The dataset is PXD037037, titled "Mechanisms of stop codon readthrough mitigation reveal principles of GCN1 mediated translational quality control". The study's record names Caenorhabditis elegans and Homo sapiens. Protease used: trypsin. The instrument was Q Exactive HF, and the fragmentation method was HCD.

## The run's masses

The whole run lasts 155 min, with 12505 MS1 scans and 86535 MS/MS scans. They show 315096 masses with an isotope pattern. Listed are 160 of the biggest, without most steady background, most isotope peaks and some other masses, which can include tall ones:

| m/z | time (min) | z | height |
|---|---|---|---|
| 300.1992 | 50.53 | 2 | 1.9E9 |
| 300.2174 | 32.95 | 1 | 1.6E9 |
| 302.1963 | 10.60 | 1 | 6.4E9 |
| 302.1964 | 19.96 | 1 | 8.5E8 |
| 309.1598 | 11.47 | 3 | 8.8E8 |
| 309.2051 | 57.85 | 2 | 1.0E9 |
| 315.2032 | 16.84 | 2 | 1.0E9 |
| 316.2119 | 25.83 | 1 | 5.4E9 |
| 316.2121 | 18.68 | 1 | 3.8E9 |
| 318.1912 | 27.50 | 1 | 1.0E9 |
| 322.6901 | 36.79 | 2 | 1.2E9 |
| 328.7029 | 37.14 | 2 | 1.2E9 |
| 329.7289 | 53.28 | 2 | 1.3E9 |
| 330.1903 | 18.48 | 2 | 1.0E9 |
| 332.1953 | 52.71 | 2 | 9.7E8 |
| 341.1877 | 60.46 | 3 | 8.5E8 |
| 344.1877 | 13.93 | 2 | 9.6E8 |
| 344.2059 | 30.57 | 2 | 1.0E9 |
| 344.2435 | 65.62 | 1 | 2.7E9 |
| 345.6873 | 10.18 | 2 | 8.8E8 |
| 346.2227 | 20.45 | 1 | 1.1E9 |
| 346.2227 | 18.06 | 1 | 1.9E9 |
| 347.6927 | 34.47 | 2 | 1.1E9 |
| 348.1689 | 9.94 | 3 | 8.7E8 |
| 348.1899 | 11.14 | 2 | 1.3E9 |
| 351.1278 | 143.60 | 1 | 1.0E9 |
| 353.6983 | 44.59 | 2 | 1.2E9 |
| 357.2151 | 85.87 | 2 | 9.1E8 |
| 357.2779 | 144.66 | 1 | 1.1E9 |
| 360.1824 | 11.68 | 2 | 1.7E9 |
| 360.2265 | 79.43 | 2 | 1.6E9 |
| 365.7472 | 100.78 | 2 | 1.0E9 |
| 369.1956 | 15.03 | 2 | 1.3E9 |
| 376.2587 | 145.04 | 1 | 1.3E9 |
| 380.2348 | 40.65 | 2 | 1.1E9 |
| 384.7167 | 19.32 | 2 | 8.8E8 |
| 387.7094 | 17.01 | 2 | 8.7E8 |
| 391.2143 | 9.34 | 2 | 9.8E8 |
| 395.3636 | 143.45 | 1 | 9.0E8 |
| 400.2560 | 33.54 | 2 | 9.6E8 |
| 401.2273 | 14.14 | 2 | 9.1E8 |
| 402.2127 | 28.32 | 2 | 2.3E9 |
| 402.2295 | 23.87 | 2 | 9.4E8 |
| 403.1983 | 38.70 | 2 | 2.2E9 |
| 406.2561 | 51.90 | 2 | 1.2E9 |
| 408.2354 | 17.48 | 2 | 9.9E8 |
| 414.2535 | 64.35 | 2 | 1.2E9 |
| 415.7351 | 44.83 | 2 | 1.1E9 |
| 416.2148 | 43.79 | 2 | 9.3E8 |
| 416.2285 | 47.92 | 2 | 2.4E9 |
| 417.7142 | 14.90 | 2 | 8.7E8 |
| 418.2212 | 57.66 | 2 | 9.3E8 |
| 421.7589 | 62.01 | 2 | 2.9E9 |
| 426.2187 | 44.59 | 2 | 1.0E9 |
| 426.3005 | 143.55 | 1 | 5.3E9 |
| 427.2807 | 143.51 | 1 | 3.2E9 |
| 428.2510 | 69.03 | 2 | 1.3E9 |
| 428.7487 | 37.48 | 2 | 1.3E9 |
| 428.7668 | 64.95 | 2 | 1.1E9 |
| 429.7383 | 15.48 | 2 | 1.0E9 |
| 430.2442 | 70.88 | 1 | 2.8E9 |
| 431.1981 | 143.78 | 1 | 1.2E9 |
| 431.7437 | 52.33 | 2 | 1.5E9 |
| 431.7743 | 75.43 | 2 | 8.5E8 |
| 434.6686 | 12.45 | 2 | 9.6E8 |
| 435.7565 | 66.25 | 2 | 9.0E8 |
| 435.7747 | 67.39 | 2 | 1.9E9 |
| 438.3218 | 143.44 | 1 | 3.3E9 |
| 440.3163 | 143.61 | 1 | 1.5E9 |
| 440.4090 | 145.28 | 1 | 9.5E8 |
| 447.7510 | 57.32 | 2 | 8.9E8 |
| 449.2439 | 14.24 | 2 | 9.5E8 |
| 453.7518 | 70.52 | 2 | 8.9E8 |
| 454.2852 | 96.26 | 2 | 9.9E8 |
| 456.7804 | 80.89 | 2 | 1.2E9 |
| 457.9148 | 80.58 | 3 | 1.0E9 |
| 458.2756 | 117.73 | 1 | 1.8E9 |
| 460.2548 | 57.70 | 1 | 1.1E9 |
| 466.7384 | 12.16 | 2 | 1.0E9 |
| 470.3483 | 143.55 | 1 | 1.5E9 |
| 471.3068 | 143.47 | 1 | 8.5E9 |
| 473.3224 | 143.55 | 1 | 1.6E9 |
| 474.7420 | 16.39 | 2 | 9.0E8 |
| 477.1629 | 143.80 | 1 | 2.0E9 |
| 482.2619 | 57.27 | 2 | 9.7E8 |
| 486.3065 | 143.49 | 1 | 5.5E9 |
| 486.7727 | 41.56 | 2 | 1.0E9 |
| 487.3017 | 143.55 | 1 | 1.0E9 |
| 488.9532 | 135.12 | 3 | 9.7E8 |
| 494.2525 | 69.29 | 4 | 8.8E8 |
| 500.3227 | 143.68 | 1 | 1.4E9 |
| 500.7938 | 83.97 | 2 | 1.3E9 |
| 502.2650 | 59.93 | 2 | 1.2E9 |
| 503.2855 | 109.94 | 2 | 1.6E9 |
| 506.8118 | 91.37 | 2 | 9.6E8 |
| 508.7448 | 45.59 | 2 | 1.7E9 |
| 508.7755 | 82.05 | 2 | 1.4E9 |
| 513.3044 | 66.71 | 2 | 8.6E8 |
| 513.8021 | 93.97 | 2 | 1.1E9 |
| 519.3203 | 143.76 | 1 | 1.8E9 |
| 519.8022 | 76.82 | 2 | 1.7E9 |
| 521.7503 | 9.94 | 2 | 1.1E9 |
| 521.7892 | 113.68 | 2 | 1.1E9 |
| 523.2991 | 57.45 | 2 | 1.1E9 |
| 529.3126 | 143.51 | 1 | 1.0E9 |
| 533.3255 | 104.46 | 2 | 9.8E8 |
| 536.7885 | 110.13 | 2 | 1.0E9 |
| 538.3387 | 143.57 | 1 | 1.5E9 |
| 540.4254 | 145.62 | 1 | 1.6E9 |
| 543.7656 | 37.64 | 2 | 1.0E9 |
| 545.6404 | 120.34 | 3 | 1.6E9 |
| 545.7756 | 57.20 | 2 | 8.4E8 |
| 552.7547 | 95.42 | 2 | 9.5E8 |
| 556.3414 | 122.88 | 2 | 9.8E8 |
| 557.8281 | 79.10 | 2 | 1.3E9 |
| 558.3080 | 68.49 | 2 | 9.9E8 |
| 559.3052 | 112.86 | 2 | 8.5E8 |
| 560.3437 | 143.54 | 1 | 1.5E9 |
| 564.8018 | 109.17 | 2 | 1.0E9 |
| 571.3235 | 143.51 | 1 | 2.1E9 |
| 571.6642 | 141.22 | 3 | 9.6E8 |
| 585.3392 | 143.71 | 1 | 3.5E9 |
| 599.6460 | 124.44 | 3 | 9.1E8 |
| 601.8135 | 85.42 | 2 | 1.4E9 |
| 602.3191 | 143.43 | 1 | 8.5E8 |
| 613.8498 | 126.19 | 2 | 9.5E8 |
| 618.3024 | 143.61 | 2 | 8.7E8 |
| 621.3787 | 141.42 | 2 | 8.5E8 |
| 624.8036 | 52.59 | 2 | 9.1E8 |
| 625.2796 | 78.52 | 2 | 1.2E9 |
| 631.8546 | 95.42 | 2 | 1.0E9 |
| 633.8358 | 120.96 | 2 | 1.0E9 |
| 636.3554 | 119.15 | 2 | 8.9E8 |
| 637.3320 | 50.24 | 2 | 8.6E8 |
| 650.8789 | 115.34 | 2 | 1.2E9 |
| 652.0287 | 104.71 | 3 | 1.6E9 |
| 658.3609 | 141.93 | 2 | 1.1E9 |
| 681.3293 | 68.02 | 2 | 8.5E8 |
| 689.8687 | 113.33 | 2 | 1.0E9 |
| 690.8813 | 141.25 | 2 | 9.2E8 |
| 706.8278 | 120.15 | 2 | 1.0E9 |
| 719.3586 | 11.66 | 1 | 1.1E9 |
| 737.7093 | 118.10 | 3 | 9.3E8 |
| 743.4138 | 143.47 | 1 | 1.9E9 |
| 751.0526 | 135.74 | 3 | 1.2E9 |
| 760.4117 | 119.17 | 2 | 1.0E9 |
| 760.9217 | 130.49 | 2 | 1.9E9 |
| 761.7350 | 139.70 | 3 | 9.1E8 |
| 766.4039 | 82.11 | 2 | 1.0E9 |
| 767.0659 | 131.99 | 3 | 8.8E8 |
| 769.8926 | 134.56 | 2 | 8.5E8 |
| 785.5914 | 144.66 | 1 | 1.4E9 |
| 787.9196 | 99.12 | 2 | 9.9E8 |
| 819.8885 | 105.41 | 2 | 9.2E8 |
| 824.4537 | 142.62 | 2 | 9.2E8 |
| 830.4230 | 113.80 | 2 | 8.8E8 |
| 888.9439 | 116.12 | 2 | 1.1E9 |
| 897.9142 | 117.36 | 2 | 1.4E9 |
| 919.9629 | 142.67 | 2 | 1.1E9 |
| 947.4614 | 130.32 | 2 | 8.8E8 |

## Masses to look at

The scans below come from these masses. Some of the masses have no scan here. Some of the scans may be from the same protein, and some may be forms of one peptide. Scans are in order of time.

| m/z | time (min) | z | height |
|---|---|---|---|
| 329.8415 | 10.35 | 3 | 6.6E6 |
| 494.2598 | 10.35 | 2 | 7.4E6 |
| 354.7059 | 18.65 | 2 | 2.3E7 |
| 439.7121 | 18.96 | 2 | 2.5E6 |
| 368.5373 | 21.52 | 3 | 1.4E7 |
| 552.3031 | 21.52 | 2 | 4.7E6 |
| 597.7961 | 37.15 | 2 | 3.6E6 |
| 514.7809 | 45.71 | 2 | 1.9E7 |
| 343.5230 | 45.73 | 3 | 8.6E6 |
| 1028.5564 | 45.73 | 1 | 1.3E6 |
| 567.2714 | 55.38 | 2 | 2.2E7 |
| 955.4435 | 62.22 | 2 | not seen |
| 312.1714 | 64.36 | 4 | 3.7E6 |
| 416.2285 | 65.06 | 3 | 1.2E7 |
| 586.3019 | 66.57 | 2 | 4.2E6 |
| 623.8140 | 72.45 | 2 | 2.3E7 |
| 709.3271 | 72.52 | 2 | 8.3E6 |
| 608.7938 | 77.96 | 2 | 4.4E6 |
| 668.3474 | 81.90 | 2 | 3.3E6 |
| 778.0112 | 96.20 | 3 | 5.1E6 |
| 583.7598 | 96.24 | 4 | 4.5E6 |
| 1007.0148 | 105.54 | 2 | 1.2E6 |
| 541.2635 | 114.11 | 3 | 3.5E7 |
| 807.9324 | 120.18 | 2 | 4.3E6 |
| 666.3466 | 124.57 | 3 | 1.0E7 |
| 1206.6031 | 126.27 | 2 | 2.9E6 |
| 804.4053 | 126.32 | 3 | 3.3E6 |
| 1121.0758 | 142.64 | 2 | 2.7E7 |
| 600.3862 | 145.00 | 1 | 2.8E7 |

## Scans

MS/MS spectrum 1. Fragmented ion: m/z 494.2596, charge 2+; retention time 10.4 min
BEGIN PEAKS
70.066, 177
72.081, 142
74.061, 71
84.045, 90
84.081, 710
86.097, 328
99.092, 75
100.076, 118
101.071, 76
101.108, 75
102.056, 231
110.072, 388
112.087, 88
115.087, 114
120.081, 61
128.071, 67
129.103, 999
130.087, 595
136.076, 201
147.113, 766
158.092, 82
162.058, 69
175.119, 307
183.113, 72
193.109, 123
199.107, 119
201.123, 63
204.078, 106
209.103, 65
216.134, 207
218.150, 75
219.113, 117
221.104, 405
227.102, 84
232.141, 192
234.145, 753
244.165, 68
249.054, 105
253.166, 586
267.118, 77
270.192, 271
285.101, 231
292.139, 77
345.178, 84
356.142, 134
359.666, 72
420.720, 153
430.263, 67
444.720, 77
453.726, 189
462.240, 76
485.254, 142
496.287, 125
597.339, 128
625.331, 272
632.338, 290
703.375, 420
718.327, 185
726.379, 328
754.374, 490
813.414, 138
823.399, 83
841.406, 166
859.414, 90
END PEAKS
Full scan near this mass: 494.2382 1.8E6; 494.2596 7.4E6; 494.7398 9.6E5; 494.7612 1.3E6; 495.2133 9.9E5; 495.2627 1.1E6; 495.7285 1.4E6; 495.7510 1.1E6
Match: LRPEEESK
Assignment confidence: high, 99%
Fragment assignments: 147.11 y1; 234.15 y2; 718.33 y6; 359.67 y6^2+; 270.19 b2; 496.29 b4; 625.33 b5; 754.37 b6; 841.41 b7; 129.10 y1-18; 130.09 y1-17; 216.13 y2-18; 345.18 y3-18; 253.17 b2-17; 823.40 b7-18; 597.34 a5; 726.38 a6; 813.41 a7; 485.25 p-18^2+; 356.14 internal PEE; 70.07 Imm-P; 84.05 Imm-E-18; 84.08 Imm-K-17; 86.10 Imm-L/I; 101.11 Imm-K; 102.06 Imm-E; 112.09 Imm-R-17

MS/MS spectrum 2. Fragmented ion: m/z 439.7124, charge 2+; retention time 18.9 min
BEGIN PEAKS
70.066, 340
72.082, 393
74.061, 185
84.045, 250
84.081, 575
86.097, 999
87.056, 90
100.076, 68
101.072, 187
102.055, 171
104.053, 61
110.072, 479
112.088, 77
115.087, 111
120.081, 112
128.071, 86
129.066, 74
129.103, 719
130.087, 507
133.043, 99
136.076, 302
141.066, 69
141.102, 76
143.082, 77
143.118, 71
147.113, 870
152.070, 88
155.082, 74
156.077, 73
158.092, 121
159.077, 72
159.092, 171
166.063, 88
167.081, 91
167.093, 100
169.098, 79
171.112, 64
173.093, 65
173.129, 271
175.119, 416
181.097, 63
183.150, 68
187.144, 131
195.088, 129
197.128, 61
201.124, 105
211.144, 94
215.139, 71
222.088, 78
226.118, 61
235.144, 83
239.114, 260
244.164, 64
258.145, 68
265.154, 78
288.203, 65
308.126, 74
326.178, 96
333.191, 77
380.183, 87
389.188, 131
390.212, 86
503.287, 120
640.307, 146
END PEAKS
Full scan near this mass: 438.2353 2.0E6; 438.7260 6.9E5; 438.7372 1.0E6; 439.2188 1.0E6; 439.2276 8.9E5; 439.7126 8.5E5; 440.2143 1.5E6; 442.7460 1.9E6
Match: THSYGWK
Assignment confidence: fairly high, 95%
Fragment assignments: 147.11 y1; 333.19 y2; 390.21 y3; 640.31 y5; 389.19 y6^2+; 239.11 b2; 129.10 y1-18; 130.09 y1-17; 380.18 y6-18^2+; 74.06 a1; 308.13 internal SYG; 84.08 Imm-K-17; 110.07 Imm-H; 136.08 Imm-Y; 159.09 Imm-W

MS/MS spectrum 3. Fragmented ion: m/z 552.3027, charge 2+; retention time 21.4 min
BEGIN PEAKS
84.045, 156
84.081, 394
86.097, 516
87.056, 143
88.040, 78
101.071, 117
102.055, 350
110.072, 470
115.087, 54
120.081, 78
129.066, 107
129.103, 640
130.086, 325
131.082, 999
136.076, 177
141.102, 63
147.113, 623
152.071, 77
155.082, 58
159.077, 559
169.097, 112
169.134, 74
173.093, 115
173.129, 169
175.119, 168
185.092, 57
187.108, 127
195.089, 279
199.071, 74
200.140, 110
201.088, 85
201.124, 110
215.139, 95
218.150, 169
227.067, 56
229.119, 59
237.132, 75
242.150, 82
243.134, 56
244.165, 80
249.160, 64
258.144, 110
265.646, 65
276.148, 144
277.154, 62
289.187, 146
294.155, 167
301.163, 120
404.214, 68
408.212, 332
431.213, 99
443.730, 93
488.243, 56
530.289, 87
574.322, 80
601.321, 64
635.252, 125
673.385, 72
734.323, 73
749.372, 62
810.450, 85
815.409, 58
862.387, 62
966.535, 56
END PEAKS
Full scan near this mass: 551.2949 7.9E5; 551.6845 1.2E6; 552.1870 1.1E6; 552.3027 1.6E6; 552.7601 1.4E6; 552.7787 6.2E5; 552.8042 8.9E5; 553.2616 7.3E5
Match: HGVHVAVDAAK
Assignment confidence: high, 99%
Fragment assignments: 147.11 y1; 218.15 y2; 289.19 y3; 404.21 y4; 574.32 y6; 673.39 y7; 810.45 y8; 966.54 y10; 195.09 b2; 294.16 b3; 431.21 b4; 530.29 b5; 265.65 b5^2+; 601.32 b6; 301.16 b6^2+; 815.41 b8; 408.21 b8^2+; 443.73 b9^2+; 129.10 y1-18; 130.09 y1-17; 200.14 y2-18; 201.12 y2-17; 276.15 b3-18; 84.08 Imm-K-17; 88.04 Imm-D; 110.07 Imm-H

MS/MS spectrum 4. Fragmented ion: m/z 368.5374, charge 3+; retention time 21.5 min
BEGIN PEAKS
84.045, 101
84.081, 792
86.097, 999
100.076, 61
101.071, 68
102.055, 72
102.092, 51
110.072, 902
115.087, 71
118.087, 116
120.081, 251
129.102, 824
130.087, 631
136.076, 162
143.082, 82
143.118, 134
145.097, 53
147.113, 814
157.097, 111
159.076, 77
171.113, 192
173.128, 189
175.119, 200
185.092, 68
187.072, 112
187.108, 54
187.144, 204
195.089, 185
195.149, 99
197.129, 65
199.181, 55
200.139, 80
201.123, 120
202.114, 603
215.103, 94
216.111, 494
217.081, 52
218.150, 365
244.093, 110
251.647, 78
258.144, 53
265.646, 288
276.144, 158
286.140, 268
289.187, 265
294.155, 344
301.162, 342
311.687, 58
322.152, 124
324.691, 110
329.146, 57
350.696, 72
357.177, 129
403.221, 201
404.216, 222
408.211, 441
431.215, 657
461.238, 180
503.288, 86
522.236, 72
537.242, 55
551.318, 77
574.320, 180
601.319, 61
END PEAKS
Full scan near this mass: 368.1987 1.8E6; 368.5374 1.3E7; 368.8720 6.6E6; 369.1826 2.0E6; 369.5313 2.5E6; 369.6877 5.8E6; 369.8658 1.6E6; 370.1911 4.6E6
The same neutral mass as scan 3, at another charge and at about the same time. Recurring here: that scan's b6, b6^2+, b8^2+, y1, y2, y3, y4 and y6.
Match: HGVHVAVDAAK
Assignment confidence: high, 99%
Fragment assignments: 147.11 y1; 218.15 y2; 289.19 y3; 145.10 y3^2+; 404.22 y4; 503.29 y5; 574.32 y6; 195.09 b2; 294.16 b3; 431.22 b4; 216.11 b4^2+; 265.65 b5^2+; 601.32 b6; 301.16 b6^2+; 350.70 b7^2+; 408.21 b8^2+; 129.10 y1-18; 130.09 y1-17; 200.14 y2-18; 201.12 y2-17; 276.14 b3-18; 403.22 a4; 115.09 internal AA-28; 143.08 internal AA; 143.12 internal VA-28; 157.10 internal GV; 159.08 internal DA-28; 171.11 internal VA; 187.07 internal DA; 187.11 internal VD-28; 215.10 internal VD; 286.14 internal AVD; 357.18 internal AVDA; 84.08 Imm-K-17; 110.07 Imm-H

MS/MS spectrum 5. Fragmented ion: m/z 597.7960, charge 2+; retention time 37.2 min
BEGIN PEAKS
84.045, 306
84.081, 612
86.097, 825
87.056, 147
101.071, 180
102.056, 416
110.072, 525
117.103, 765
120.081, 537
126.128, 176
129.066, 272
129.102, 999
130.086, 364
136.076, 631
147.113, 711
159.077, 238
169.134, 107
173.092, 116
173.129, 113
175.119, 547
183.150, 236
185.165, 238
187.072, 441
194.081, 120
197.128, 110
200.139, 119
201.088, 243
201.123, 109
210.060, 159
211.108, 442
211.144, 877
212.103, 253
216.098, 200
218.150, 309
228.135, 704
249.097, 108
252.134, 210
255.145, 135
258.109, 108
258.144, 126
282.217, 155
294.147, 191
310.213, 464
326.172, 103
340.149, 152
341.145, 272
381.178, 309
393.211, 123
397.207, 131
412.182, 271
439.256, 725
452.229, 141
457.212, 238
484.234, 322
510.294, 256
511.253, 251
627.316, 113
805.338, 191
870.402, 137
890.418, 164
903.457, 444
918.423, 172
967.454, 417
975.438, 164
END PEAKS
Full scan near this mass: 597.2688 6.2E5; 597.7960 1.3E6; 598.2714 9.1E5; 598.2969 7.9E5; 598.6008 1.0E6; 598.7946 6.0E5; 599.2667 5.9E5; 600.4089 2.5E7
Match: VQPNEAVYM(+15.99)K
Assignment confidence: high, 99%
Fragment assignments: 147.11 y1; 294.15 y2; 457.21 y3; 627.32 y5; 870.40 y7; 967.45 y8; 484.23 y8^2+; 228.14 b2; 129.10 y1-18; 130.09 y1-17; 393.21 y3-64; 903.46 y8-64; 452.23 y8-64^2+; 211.11 b2-17; 200.14 a2; 341.15 internal PNE; 412.18 internal PNEA; 511.25 internal PNEAV; 84.05 Imm-E-18; 84.08 Imm-K-17; 87.06 Imm-N; 101.07 Imm-Q; 102.06 Imm-E; 136.08 Imm-Y

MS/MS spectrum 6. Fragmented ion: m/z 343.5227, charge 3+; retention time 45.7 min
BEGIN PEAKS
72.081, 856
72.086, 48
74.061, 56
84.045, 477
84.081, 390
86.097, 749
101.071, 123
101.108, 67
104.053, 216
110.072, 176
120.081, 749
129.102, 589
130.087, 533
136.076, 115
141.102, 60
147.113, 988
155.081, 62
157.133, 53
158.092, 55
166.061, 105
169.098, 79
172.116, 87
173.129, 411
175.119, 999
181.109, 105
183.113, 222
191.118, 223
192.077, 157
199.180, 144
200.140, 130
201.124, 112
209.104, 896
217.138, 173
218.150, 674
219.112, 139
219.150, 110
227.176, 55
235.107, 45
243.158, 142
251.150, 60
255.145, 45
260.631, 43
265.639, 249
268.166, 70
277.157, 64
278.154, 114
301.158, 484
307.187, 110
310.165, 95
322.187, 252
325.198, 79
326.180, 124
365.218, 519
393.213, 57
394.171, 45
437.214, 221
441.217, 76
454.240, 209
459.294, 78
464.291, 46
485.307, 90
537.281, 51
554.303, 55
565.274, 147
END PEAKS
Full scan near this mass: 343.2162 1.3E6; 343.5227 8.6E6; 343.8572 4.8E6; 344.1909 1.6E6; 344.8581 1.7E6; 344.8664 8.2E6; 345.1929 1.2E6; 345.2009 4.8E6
Match: AHIDQVFAK
Assignment confidence: high, 99%
Fragment assignments: 147.11 y1; 74.06 y1^2+; 218.15 y2; 365.22 y3; 183.11 y3^2+; 464.29 y4; 209.10 b2; 322.19 b3; 437.21 b4; 219.11 b4^2+; 565.27 b5; 129.10 y1-18; 130.09 y1-17; 200.14 y2-18; 201.12 y2-17; 181.11 a2; 537.28 a5; 251.15 internal HI; 72.08 Imm-V; 84.05 Imm-Q-17; 84.08 Imm-K-17; 86.10 Imm-L/I; 101.07 Imm-Q; 101.11 Imm-K; 110.07 Imm-H; 120.08 Imm-F

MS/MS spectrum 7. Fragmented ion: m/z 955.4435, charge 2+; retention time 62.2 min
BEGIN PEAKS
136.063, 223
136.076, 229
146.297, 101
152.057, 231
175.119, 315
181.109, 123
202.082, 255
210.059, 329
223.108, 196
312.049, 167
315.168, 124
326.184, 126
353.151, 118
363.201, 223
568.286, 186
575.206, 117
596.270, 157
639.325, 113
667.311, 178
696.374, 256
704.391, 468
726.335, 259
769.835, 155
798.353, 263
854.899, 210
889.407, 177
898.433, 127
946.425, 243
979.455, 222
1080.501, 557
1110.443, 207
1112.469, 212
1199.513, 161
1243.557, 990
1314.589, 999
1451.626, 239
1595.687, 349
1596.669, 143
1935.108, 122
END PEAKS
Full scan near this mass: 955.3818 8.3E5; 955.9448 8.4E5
Match: NSIGSHAYTC(+57.02)DEVITSR
Assignment confidence: high, 99%
Fragment assignments: 175.12 y1; 363.20 y3; 704.39 y6; 979.46 y8; 1080.50 y9; 1243.56 y10; 1314.59 y11; 726.34 y12^2+; 769.84 y13^2+; 1595.69 y14; 798.35 y14^2+; 854.90 y15^2+; 898.43 y16^2+; 202.08 b2; 315.17 b3; 596.27 b6; 667.31 b7; 889.41 y16-18^2+; 568.29 a6; 946.43 p-18^2+; 136.08 Imm-Y

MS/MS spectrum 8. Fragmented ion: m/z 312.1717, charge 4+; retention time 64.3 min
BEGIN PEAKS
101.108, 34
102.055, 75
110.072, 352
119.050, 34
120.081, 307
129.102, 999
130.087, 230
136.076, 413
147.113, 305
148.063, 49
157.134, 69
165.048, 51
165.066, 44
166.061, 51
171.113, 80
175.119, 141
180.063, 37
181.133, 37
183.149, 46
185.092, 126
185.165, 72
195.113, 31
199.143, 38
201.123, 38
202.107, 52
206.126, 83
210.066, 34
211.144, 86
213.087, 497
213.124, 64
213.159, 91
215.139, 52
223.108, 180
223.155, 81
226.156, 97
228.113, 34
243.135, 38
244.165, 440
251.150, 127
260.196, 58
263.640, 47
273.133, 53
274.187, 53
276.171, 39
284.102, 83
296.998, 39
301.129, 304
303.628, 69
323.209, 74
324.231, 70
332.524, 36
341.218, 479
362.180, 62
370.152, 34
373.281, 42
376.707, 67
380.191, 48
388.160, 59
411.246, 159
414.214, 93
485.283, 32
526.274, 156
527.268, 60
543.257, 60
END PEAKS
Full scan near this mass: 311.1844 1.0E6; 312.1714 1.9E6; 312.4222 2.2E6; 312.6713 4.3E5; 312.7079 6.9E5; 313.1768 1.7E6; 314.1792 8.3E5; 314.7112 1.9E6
Match: SYHLEFKPPK
Assignment confidence: high, 99%
Fragment assignments: 147.11 y1; 244.17 y2; 341.22 y3; 171.11 y3^2+; 332.52 y8^3+; 388.16 b3; 129.10 y1-18; 130.09 y1-17; 226.16 y2-18; 323.21 y3-18; 370.15 b3-18; 223.11 a2; 362.18 internal HLE-18; 380.19 internal HLE; 414.21 internal YHL; 543.26 internal YHLE; 101.11 Imm-K; 102.06 Imm-E; 110.07 Imm-H; 120.08 Imm-F; 136.08 Imm-Y

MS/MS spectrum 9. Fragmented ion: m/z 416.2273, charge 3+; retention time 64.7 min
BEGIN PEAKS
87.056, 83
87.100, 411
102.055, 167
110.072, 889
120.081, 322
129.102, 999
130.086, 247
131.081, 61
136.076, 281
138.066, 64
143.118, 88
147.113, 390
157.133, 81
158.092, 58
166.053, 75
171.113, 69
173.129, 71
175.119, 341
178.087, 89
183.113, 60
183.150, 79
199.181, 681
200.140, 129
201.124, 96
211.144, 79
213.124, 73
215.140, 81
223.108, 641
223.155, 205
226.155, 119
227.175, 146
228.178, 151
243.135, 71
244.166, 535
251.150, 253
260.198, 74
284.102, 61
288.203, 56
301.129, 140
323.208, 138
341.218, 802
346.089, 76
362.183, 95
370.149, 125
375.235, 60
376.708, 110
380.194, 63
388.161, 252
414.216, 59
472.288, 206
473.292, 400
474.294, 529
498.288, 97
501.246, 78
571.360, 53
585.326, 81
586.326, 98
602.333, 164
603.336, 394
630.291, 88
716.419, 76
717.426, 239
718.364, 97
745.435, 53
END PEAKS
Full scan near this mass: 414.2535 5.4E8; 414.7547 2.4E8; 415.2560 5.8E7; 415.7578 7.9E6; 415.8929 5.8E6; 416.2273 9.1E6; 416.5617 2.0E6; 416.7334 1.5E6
Match: SYHLEFKPPK picked at isotope +1
Assignment confidence: high, 99%
Fragment assignments: 147.11 y1; 244.17 y2; 341.22 y3; 171.11 y3^2+; 498.29 y8^2+; 388.16 b3; 501.25 b4; 630.29 b5; 129.10 y1-18; 130.09 y1-17; 226.16 y2-18; 323.21 y3-18; 370.15 b3-18; 223.11 a2; 362.18 internal HLE-18; 380.19 internal HLE; 414.22 internal YHL; 102.06 Imm-E; 110.07 Imm-H; 120.08 Imm-F; 136.08 Imm-Y

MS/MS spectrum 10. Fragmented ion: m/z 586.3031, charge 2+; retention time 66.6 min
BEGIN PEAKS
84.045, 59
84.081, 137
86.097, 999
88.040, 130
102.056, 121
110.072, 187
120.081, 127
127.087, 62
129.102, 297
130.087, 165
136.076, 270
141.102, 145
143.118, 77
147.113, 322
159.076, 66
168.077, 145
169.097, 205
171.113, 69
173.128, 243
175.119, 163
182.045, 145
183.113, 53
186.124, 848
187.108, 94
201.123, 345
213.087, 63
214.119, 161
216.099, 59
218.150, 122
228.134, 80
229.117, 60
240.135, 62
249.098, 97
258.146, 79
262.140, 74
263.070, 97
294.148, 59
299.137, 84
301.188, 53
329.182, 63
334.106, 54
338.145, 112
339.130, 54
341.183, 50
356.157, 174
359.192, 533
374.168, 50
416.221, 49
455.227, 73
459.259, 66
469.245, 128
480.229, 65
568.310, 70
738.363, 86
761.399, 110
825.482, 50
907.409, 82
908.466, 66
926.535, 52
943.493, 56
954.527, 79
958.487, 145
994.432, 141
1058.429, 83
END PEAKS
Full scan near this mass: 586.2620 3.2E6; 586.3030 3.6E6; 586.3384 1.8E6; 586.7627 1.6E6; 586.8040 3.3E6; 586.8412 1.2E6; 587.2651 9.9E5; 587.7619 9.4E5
Match: NVGDLNSIPDK
Assignment confidence: fairly high, 90%
Fragment assignments: 147.11 y1; 262.14 y2; 359.19 y3; 958.49 y9; 214.12 b2; 129.10 y1-18; 130.09 y1-17; 341.18 y3-18; 186.12 a2; 84.08 Imm-K-17; 86.10 Imm-L/I; 88.04 Imm-D

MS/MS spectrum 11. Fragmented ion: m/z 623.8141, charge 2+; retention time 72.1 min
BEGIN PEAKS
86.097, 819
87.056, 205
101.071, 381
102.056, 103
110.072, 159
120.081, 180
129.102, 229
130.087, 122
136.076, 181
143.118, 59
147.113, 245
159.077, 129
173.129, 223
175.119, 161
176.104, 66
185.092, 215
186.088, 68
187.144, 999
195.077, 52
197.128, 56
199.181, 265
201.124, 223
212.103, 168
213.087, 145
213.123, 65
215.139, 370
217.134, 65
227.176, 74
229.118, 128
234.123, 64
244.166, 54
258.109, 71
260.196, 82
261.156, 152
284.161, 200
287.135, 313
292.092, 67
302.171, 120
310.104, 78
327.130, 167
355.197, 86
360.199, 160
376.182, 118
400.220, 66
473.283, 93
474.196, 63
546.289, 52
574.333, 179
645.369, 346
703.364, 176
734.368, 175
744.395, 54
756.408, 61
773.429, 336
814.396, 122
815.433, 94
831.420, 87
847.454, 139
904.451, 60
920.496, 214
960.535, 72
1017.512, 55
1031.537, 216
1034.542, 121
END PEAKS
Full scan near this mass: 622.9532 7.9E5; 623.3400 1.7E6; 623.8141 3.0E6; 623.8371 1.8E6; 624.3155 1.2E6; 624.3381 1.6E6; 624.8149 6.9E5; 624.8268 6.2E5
Match: DPNFQATIGQR
Assignment confidence: high, 99%
Fragment assignments: 175.12 y1; 360.20 y3; 473.28 y4; 574.33 y5; 645.37 y6; 773.43 y7; 920.50 y8; 1034.54 y9; 213.09 b2; 327.13 b3; 474.20 b4; 756.41 y7-17; 1017.51 y9-17; 195.08 b2-18; 310.10 b3-17; 185.09 a2; 400.22 internal TIGQ; 86.10 Imm-L/I; 87.06 Imm-N; 101.07 Imm-Q; 120.08 Imm-F

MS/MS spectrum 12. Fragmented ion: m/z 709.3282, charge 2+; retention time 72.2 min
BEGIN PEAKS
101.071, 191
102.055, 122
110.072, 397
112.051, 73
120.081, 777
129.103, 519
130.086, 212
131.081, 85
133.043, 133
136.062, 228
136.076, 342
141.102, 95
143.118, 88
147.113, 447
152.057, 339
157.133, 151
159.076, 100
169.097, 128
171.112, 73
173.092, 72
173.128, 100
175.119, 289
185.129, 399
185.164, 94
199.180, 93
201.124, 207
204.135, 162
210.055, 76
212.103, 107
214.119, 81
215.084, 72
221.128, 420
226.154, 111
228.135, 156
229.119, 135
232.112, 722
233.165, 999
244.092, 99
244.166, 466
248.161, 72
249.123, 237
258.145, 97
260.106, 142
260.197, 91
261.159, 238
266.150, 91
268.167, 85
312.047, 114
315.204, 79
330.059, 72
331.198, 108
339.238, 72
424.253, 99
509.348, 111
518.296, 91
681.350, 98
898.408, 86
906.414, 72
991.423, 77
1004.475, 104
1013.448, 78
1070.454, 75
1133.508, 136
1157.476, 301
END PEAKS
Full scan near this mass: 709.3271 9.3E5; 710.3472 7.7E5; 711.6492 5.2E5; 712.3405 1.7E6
Match: FISGN(+0.98)GC(+57.02)YSNIGK
Assignment confidence: high, 98%
Fragment assignments: 147.11 y1; 204.14 y2; 518.30 y5; 681.35 y6; 898.41 y8; 1013.45 y9; 1070.45 y10; 1157.48 y11; 261.16 b2; 129.10 y1-18; 130.09 y1-17; 233.17 a2; 258.15 internal ISG; 120.08 Imm-F; 133.04 Imm-C(cam); 136.08 Imm-Y

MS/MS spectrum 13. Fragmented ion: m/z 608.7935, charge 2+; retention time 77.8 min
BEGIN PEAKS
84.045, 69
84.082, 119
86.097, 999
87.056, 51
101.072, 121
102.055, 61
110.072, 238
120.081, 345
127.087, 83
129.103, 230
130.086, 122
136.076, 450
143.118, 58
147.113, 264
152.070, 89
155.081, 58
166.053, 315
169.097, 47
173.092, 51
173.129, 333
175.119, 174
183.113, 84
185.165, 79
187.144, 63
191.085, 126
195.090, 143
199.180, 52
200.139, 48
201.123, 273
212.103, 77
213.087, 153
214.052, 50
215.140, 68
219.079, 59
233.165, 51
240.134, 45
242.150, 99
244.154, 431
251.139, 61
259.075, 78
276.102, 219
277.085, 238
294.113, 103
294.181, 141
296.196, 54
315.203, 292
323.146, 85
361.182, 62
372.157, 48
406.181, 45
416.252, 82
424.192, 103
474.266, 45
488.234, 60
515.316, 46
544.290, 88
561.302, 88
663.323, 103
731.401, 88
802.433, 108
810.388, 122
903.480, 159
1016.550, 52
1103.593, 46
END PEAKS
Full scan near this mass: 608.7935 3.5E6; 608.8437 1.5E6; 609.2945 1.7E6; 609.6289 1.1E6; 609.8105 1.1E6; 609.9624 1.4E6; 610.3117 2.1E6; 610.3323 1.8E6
Match: GHQTPAAFLQM(+15.99)
Assignment confidence: high, 99%
Fragment assignments: 166.05 y1; 294.11 y2; 195.09 b2; 323.15 b3; 424.19 b4; 663.32 b7; 810.39 b8; 102.06 y1-64; 276.10 y2-18; 277.09 y2-17; 561.30 y5-64; 406.18 b4-18; 240.13 internal PAA; 84.05 Imm-Q-17; 86.10 Imm-L/I; 101.07 Imm-Q; 110.07 Imm-H; 120.08 Imm-F

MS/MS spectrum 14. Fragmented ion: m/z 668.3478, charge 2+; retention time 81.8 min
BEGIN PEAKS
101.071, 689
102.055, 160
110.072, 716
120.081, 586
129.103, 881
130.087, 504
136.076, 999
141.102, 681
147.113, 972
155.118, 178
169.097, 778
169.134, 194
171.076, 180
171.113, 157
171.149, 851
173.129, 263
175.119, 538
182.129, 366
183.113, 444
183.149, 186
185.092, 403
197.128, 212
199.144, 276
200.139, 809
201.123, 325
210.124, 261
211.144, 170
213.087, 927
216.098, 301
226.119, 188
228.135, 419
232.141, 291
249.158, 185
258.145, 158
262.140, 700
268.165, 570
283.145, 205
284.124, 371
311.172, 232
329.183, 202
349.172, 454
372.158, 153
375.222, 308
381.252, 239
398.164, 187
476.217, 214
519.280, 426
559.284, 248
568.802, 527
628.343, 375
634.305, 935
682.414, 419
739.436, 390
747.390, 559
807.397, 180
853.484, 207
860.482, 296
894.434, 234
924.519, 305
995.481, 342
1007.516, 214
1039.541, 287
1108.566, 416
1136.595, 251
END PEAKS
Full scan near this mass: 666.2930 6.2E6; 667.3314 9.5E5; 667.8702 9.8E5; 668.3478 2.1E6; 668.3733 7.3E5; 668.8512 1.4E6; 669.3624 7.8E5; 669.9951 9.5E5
Match: LSQM(+15.99)LIN(+0.98)GISDK
Assignment confidence: high, 99%
Fragment assignments: 147.11 y1; 262.14 y2; 349.17 y3; 519.28 y5; 634.31 y6; 747.39 y7; 860.48 y8; 1007.52 y9; 201.12 b2; 329.18 b3; 476.22 b4; 129.10 y1-18; 130.09 y1-17; 559.28 y10-18^2+; 183.11 b2-18; 311.17 b3-18; 173.13 a2; 258.15 internal GIS; 101.07 Imm-Q

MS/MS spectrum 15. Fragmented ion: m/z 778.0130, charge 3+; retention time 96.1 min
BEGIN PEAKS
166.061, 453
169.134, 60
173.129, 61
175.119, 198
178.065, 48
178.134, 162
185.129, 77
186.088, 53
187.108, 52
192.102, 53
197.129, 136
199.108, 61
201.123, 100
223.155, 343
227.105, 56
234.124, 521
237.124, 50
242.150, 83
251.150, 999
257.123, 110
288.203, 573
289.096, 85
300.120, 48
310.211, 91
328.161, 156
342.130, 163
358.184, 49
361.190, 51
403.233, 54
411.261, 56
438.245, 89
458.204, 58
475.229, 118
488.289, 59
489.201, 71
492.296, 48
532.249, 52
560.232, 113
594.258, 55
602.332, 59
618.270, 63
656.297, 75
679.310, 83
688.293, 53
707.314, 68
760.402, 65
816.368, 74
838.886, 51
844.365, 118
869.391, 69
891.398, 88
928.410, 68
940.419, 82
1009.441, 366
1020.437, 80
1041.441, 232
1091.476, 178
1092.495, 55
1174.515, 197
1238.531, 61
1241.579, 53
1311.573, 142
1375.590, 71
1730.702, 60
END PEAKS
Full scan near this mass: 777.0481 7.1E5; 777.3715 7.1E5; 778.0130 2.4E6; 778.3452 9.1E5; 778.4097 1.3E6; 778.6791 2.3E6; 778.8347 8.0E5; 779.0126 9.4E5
Match: LHPEDFAFHM(+15.99)AEC(+57.02)EQADLR
Assignment confidence: high, 99%
Fragment assignments: 175.12 y1; 288.20 y2; 403.23 y3; 602.33 y5; 891.40 y7; 1020.44 y8; 1091.48 y9; 1238.53 y10; 1375.59 y11; 688.29 y11^2+; 1041.44 y17^2+; 251.15 b2; 1730.70 b14; 1174.52 y10-64; 1311.57 y11-64; 656.30 y11-64^2+; 1009.44 y17-64^2+; 223.16 a2; 342.13 internal PED; 489.20 internal PEDF

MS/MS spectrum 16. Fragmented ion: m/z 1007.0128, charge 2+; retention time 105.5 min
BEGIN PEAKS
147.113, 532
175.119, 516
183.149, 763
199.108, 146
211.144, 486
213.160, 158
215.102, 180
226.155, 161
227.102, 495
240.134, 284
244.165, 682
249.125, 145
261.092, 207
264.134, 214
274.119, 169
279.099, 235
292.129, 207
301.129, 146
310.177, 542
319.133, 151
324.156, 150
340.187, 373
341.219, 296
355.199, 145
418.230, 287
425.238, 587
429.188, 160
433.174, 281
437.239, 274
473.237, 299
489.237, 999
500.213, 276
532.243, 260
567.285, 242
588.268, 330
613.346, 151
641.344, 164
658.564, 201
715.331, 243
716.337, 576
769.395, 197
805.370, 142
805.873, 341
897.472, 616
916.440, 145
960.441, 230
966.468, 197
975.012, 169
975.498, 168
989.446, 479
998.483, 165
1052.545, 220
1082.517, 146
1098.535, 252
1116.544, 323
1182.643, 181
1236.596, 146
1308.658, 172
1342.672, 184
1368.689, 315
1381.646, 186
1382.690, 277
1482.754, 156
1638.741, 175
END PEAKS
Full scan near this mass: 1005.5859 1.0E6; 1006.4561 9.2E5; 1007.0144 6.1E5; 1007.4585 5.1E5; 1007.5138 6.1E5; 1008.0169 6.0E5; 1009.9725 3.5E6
Match: LVQYHQM(+15.99)TVPLVDYYK
Assignment confidence: high, 99%
Fragment assignments: 147.11 y1; 310.18 y2; 473.24 y3; 588.27 y4; 897.47 y7; 213.16 b2; 341.22 b3; 641.34 b5; 769.40 b6; 916.44 b7; 1116.54 b9; 1098.54 b9-18; 613.35 a5; 975.01 p-64^2+; 425.24 internal PLVD; 429.19 internal QYH

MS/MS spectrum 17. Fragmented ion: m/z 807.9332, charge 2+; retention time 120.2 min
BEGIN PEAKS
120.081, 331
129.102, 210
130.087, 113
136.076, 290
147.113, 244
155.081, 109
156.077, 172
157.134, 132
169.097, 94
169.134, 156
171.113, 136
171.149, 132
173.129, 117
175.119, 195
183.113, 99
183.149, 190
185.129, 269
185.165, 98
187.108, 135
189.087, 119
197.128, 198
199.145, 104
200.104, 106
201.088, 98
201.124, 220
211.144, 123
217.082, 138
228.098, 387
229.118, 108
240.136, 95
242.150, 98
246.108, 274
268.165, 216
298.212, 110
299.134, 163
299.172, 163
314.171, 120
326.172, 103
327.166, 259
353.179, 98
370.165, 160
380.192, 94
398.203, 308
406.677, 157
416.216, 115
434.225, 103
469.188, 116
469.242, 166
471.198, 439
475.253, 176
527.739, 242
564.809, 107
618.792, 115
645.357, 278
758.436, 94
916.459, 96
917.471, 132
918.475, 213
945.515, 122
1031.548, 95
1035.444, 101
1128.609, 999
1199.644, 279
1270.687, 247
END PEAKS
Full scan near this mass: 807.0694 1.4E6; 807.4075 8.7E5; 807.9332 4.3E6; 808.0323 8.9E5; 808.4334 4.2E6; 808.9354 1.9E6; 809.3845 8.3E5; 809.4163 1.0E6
Match: SGTVAAPLC(+57.02)IGLGEAAK
Assignment confidence: high, 99%
Fragment assignments: 147.11 y1; 475.25 y5; 645.36 y7; 758.44 y8; 918.48 y9; 1031.55 y10; 1128.61 y11; 564.81 y11^2+; 1199.64 y12; 1270.69 y13; 246.11 b3; 416.22 b5; 129.10 y1-18; 130.09 y1-17; 201.12 y2-17; 228.10 b3-18; 327.17 b4-18; 398.20 b5-18; 469.24 b6-18; 240.14 internal AAP; 242.15 internal VAA

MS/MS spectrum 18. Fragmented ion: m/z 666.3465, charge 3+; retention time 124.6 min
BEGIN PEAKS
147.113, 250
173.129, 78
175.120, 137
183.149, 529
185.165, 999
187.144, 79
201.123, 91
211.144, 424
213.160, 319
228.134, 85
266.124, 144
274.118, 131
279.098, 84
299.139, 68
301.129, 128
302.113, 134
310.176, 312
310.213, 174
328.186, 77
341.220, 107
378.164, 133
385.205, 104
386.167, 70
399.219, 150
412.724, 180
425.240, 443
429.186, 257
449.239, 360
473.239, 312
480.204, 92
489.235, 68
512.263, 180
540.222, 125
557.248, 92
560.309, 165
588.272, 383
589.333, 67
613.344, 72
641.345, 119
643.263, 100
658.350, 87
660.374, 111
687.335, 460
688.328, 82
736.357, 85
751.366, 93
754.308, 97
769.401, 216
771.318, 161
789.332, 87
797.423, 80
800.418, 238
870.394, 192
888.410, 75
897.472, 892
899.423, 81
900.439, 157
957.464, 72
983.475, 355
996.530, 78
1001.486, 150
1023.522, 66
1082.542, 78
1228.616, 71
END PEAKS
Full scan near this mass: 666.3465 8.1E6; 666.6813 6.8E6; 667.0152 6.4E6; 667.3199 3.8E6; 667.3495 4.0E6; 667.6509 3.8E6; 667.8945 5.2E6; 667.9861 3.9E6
Against scan 16, this peptide measures about 15.99 Da lighter. Shared peaks include scan 16's b3, b5, b6, y1, y2, y3, y4 and y7. Moved by the same mass: that scan's b7 to 900.44.
Match: LVQYHQMTVPLVDYYK
Assignment confidence: high, 99%
Fragment assignments: 147.11 y1; 310.18 y2; 473.24 y3; 588.27 y4; 687.34 y5; 800.42 y6; 897.47 y7; 449.24 y7^2+; 996.53 y8; 1228.62 y10; 213.16 b2; 341.22 b3; 641.35 b5; 769.40 b6; 385.21 b6^2+; 900.44 b7; 1001.49 b8; 983.48 b8-18; 1082.54 b9-18; 185.17 a2; 613.34 a5; 173.13 internal TV-28; 183.15 internal PL-28; 201.12 internal TV; 211.14 internal PL; 228.13 internal VQ; 266.12 internal HQ; 279.10 internal DY; 301.13 internal YH; 310.21 internal VPL; 328.19 internal LVD; 378.16 internal VDY; 425.24 internal PLVD; 429.19 internal QYH; 557.25 internal QYHQ; 751.37 internal PLVDYY

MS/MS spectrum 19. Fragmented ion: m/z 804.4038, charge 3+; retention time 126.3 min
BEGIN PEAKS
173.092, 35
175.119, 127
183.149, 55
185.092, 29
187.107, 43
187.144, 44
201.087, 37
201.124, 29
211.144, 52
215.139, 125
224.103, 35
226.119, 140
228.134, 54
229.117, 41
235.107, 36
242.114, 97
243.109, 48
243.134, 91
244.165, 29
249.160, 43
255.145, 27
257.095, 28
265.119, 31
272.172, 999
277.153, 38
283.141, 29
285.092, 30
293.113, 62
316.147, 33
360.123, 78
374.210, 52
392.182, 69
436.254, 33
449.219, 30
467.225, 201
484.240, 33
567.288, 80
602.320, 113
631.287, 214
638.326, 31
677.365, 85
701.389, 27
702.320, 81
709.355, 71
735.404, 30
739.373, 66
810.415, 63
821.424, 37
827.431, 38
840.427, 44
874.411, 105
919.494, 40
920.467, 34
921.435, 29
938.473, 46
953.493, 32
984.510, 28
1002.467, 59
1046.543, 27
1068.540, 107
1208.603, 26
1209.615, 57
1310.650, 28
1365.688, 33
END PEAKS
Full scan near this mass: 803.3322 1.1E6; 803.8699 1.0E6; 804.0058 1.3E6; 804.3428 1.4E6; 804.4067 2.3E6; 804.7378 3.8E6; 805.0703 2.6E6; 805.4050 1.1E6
Match: IEPGSPQPIYLDVQATAPM(+15.99)DPR
Assignment confidence: high, 99%
Fragment assignments: 175.12 y1; 272.17 y2; 631.29 y5; 316.15 y5^2+; 702.32 y6; 874.41 y8; 1002.47 y9; 243.13 b2; 484.24 b5; 709.36 b7; 919.49 b9; 1310.65 b12; 255.15 y2-17; 567.29 y5-64; 638.33 y6-64; 739.37 y7-64; 810.42 y8-64; 938.47 y9-64; 215.14 a2; 173.09 internal AT; 183.15 internal PI-28; 185.09 internal SP; 201.12 internal LD-28; 211.14 internal PI; 224.10 internal PGS-18; 226.12 internal PQ; 228.13 internal VQ; 229.12 internal LD; 242.11 internal PGS; 249.16 internal IY-28; 277.15 internal IY; 360.12 internal PM(+15.99)D; 374.21 internal PIY; 392.18 internal YLD; 436.25 internal PQPI; 467.23 internal PGSPQ; 602.32 internal PIYLD; 701.39 internal PIYLDV

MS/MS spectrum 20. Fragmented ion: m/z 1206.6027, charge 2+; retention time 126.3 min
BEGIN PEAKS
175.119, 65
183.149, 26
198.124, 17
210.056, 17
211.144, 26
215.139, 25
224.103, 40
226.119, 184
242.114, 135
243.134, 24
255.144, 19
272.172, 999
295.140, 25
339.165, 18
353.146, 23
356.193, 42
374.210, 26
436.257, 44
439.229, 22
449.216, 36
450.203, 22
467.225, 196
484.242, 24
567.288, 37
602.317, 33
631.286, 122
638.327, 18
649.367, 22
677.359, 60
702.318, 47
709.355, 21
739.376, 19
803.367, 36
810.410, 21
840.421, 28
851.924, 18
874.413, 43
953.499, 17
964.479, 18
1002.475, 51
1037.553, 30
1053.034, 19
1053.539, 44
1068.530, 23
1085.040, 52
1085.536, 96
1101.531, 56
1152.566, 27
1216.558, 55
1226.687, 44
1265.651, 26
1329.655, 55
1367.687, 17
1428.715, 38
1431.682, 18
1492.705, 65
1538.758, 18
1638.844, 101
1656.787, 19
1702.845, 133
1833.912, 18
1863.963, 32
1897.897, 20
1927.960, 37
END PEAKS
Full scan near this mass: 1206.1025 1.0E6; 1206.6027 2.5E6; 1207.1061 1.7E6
Match: IEPGSPQPIYLDVQATAPM(+15.99)DPR picked at isotope +1
Assignment confidence: medium, 80%
Other possibilities: IEPGSPQPIYLDVQATAP(+15.99)MDPR picked at isotope +1, very low, 15%
These differ only in where the modification sits.
Fragment assignments, assuming the first: 175.12 y1; 272.17 y2; 631.29 y5; 702.32 y6; 803.37 y7; 874.41 y8; 1002.48 y9; 1101.53 y10; 1216.56 y11; 1329.66 y12; 1492.71 y13; 1702.85 y15; 851.92 y15^2+; 1927.96 y17; 964.48 y17^2+; 1085.04 y20^2+; 243.13 b2; 484.24 b5; 709.36 b7; 255.14 y2-17; 567.29 y5-64; 638.33 y6-64; 739.38 y7-64; 810.41 y8-64; 1152.57 y11-64; 1265.65 y12-64; 1428.72 y13-64; 1638.84 y15-64; 1863.96 y17-64; 1053.03 y20-64^2+; 215.14 a2; 183.15 internal PI-28; 198.12 internal PQ-28; 211.14 internal PI; 224.10 internal PGS-18; 226.12 internal PQ; 242.11 internal PGS; 339.17 internal PGSP; 374.21 internal PIY; 436.26 internal PQPI; 467.23 internal PGSPQ; 602.32 internal PIYLD; 1053.54 y20-64^2+ M+1; 1085.54 y20^2+ M+1

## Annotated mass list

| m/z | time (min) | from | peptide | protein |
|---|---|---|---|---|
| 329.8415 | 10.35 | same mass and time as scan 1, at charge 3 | LRPEEESK | egg-1 |
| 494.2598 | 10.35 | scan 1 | LRPEEESK | egg-1 |
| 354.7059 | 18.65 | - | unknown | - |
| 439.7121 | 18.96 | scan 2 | THSYGWK | nfs-1 |
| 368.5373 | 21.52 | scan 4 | HGVHVAVDAAK | let-754 |
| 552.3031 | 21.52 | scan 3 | HGVHVAVDAAK | let-754 |
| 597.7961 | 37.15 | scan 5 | VQPNEAVYM(+15.99)K | gspd-1 |
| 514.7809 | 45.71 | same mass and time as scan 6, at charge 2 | AHIDQVFAK | let-754 |
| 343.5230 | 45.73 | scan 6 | AHIDQVFAK | let-754 |
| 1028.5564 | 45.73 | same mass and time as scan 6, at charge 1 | AHIDQVFAK | let-754 |
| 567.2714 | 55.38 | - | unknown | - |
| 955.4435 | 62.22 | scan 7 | NSIGSHAYTC(+57.02)DEVITSR | lap-2 |
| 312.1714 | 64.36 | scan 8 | SYHLEFKPPK | let-754 |
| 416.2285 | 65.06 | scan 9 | SYHLEFKPPK picked at isotope +1 | let-754 |
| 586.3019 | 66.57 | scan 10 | NVGDLNSIPDK | Domain of unknown function WSN domain-containing protein (Q965J8) |
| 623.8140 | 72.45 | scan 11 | DPNFQATIGQR | hch-1 |
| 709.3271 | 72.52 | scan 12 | FISGN(+0.98)GC(+57.02)YSNIGK | hch-1 |
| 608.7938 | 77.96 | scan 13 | GHQTPAAFLQM(+15.99) | lap-2 |
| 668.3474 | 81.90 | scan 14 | LSQM(+15.99)LIN(+0.98)GISDK | nfs-1 |
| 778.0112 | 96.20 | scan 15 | LHPEDFAFHM(+15.99)AEC(+57.02)EQADLR | lap-2 |
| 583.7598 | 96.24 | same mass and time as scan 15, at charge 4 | LHPEDFAFHM(+15.99)AEC(+57.02)EQADLR | lap-2 |
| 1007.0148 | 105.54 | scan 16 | LVQYHQM(+15.99)TVPLVDYYK | let-754 |
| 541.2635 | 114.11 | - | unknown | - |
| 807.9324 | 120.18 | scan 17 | SGTVAAPLC(+57.02)IGLGEAAK | nfs-1 |
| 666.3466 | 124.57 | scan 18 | LVQYHQMTVPLVDYYK | let-754 |
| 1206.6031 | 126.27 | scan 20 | IEPGSPQPIYLDVQATAPM(+15.99)DPR picked at isotope +1 (site uncertain) | nfs-1 |
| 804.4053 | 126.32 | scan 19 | IEPGSPQPIYLDVQATAPM(+15.99)DPR | nfs-1 |
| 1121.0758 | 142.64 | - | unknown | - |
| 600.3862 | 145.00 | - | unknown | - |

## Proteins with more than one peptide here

- Scans 2, 14, 17, 19 and 20: 4 peptides of cysteine desulfurase (nfs-1, O61741). These scans cover residues 5-26, 46-52, 248-264 and 280-291 of its 412 residues.
- Scans 3, 4, 6, 8, 9, 16 and 18: 4 peptides of Adenylate kinase (let-754, P34346). These scans cover residues 162-171, 198-213, 215-225 and 232-240 of its 251 residues.
- Scans 7, 13 and 15: 3 peptides of Putative aminopeptidase W07G4.4 (lap-2, Q27245). These scans cover residues 327-343, 431-449 and 462-472 of its 522 residues.
- Scans 11 and 12: 2 peptides of Zinc metalloproteinase nas-34 (hch-1, Q21059). These scans cover residues 185-197 and 295-305 of its 605 residues.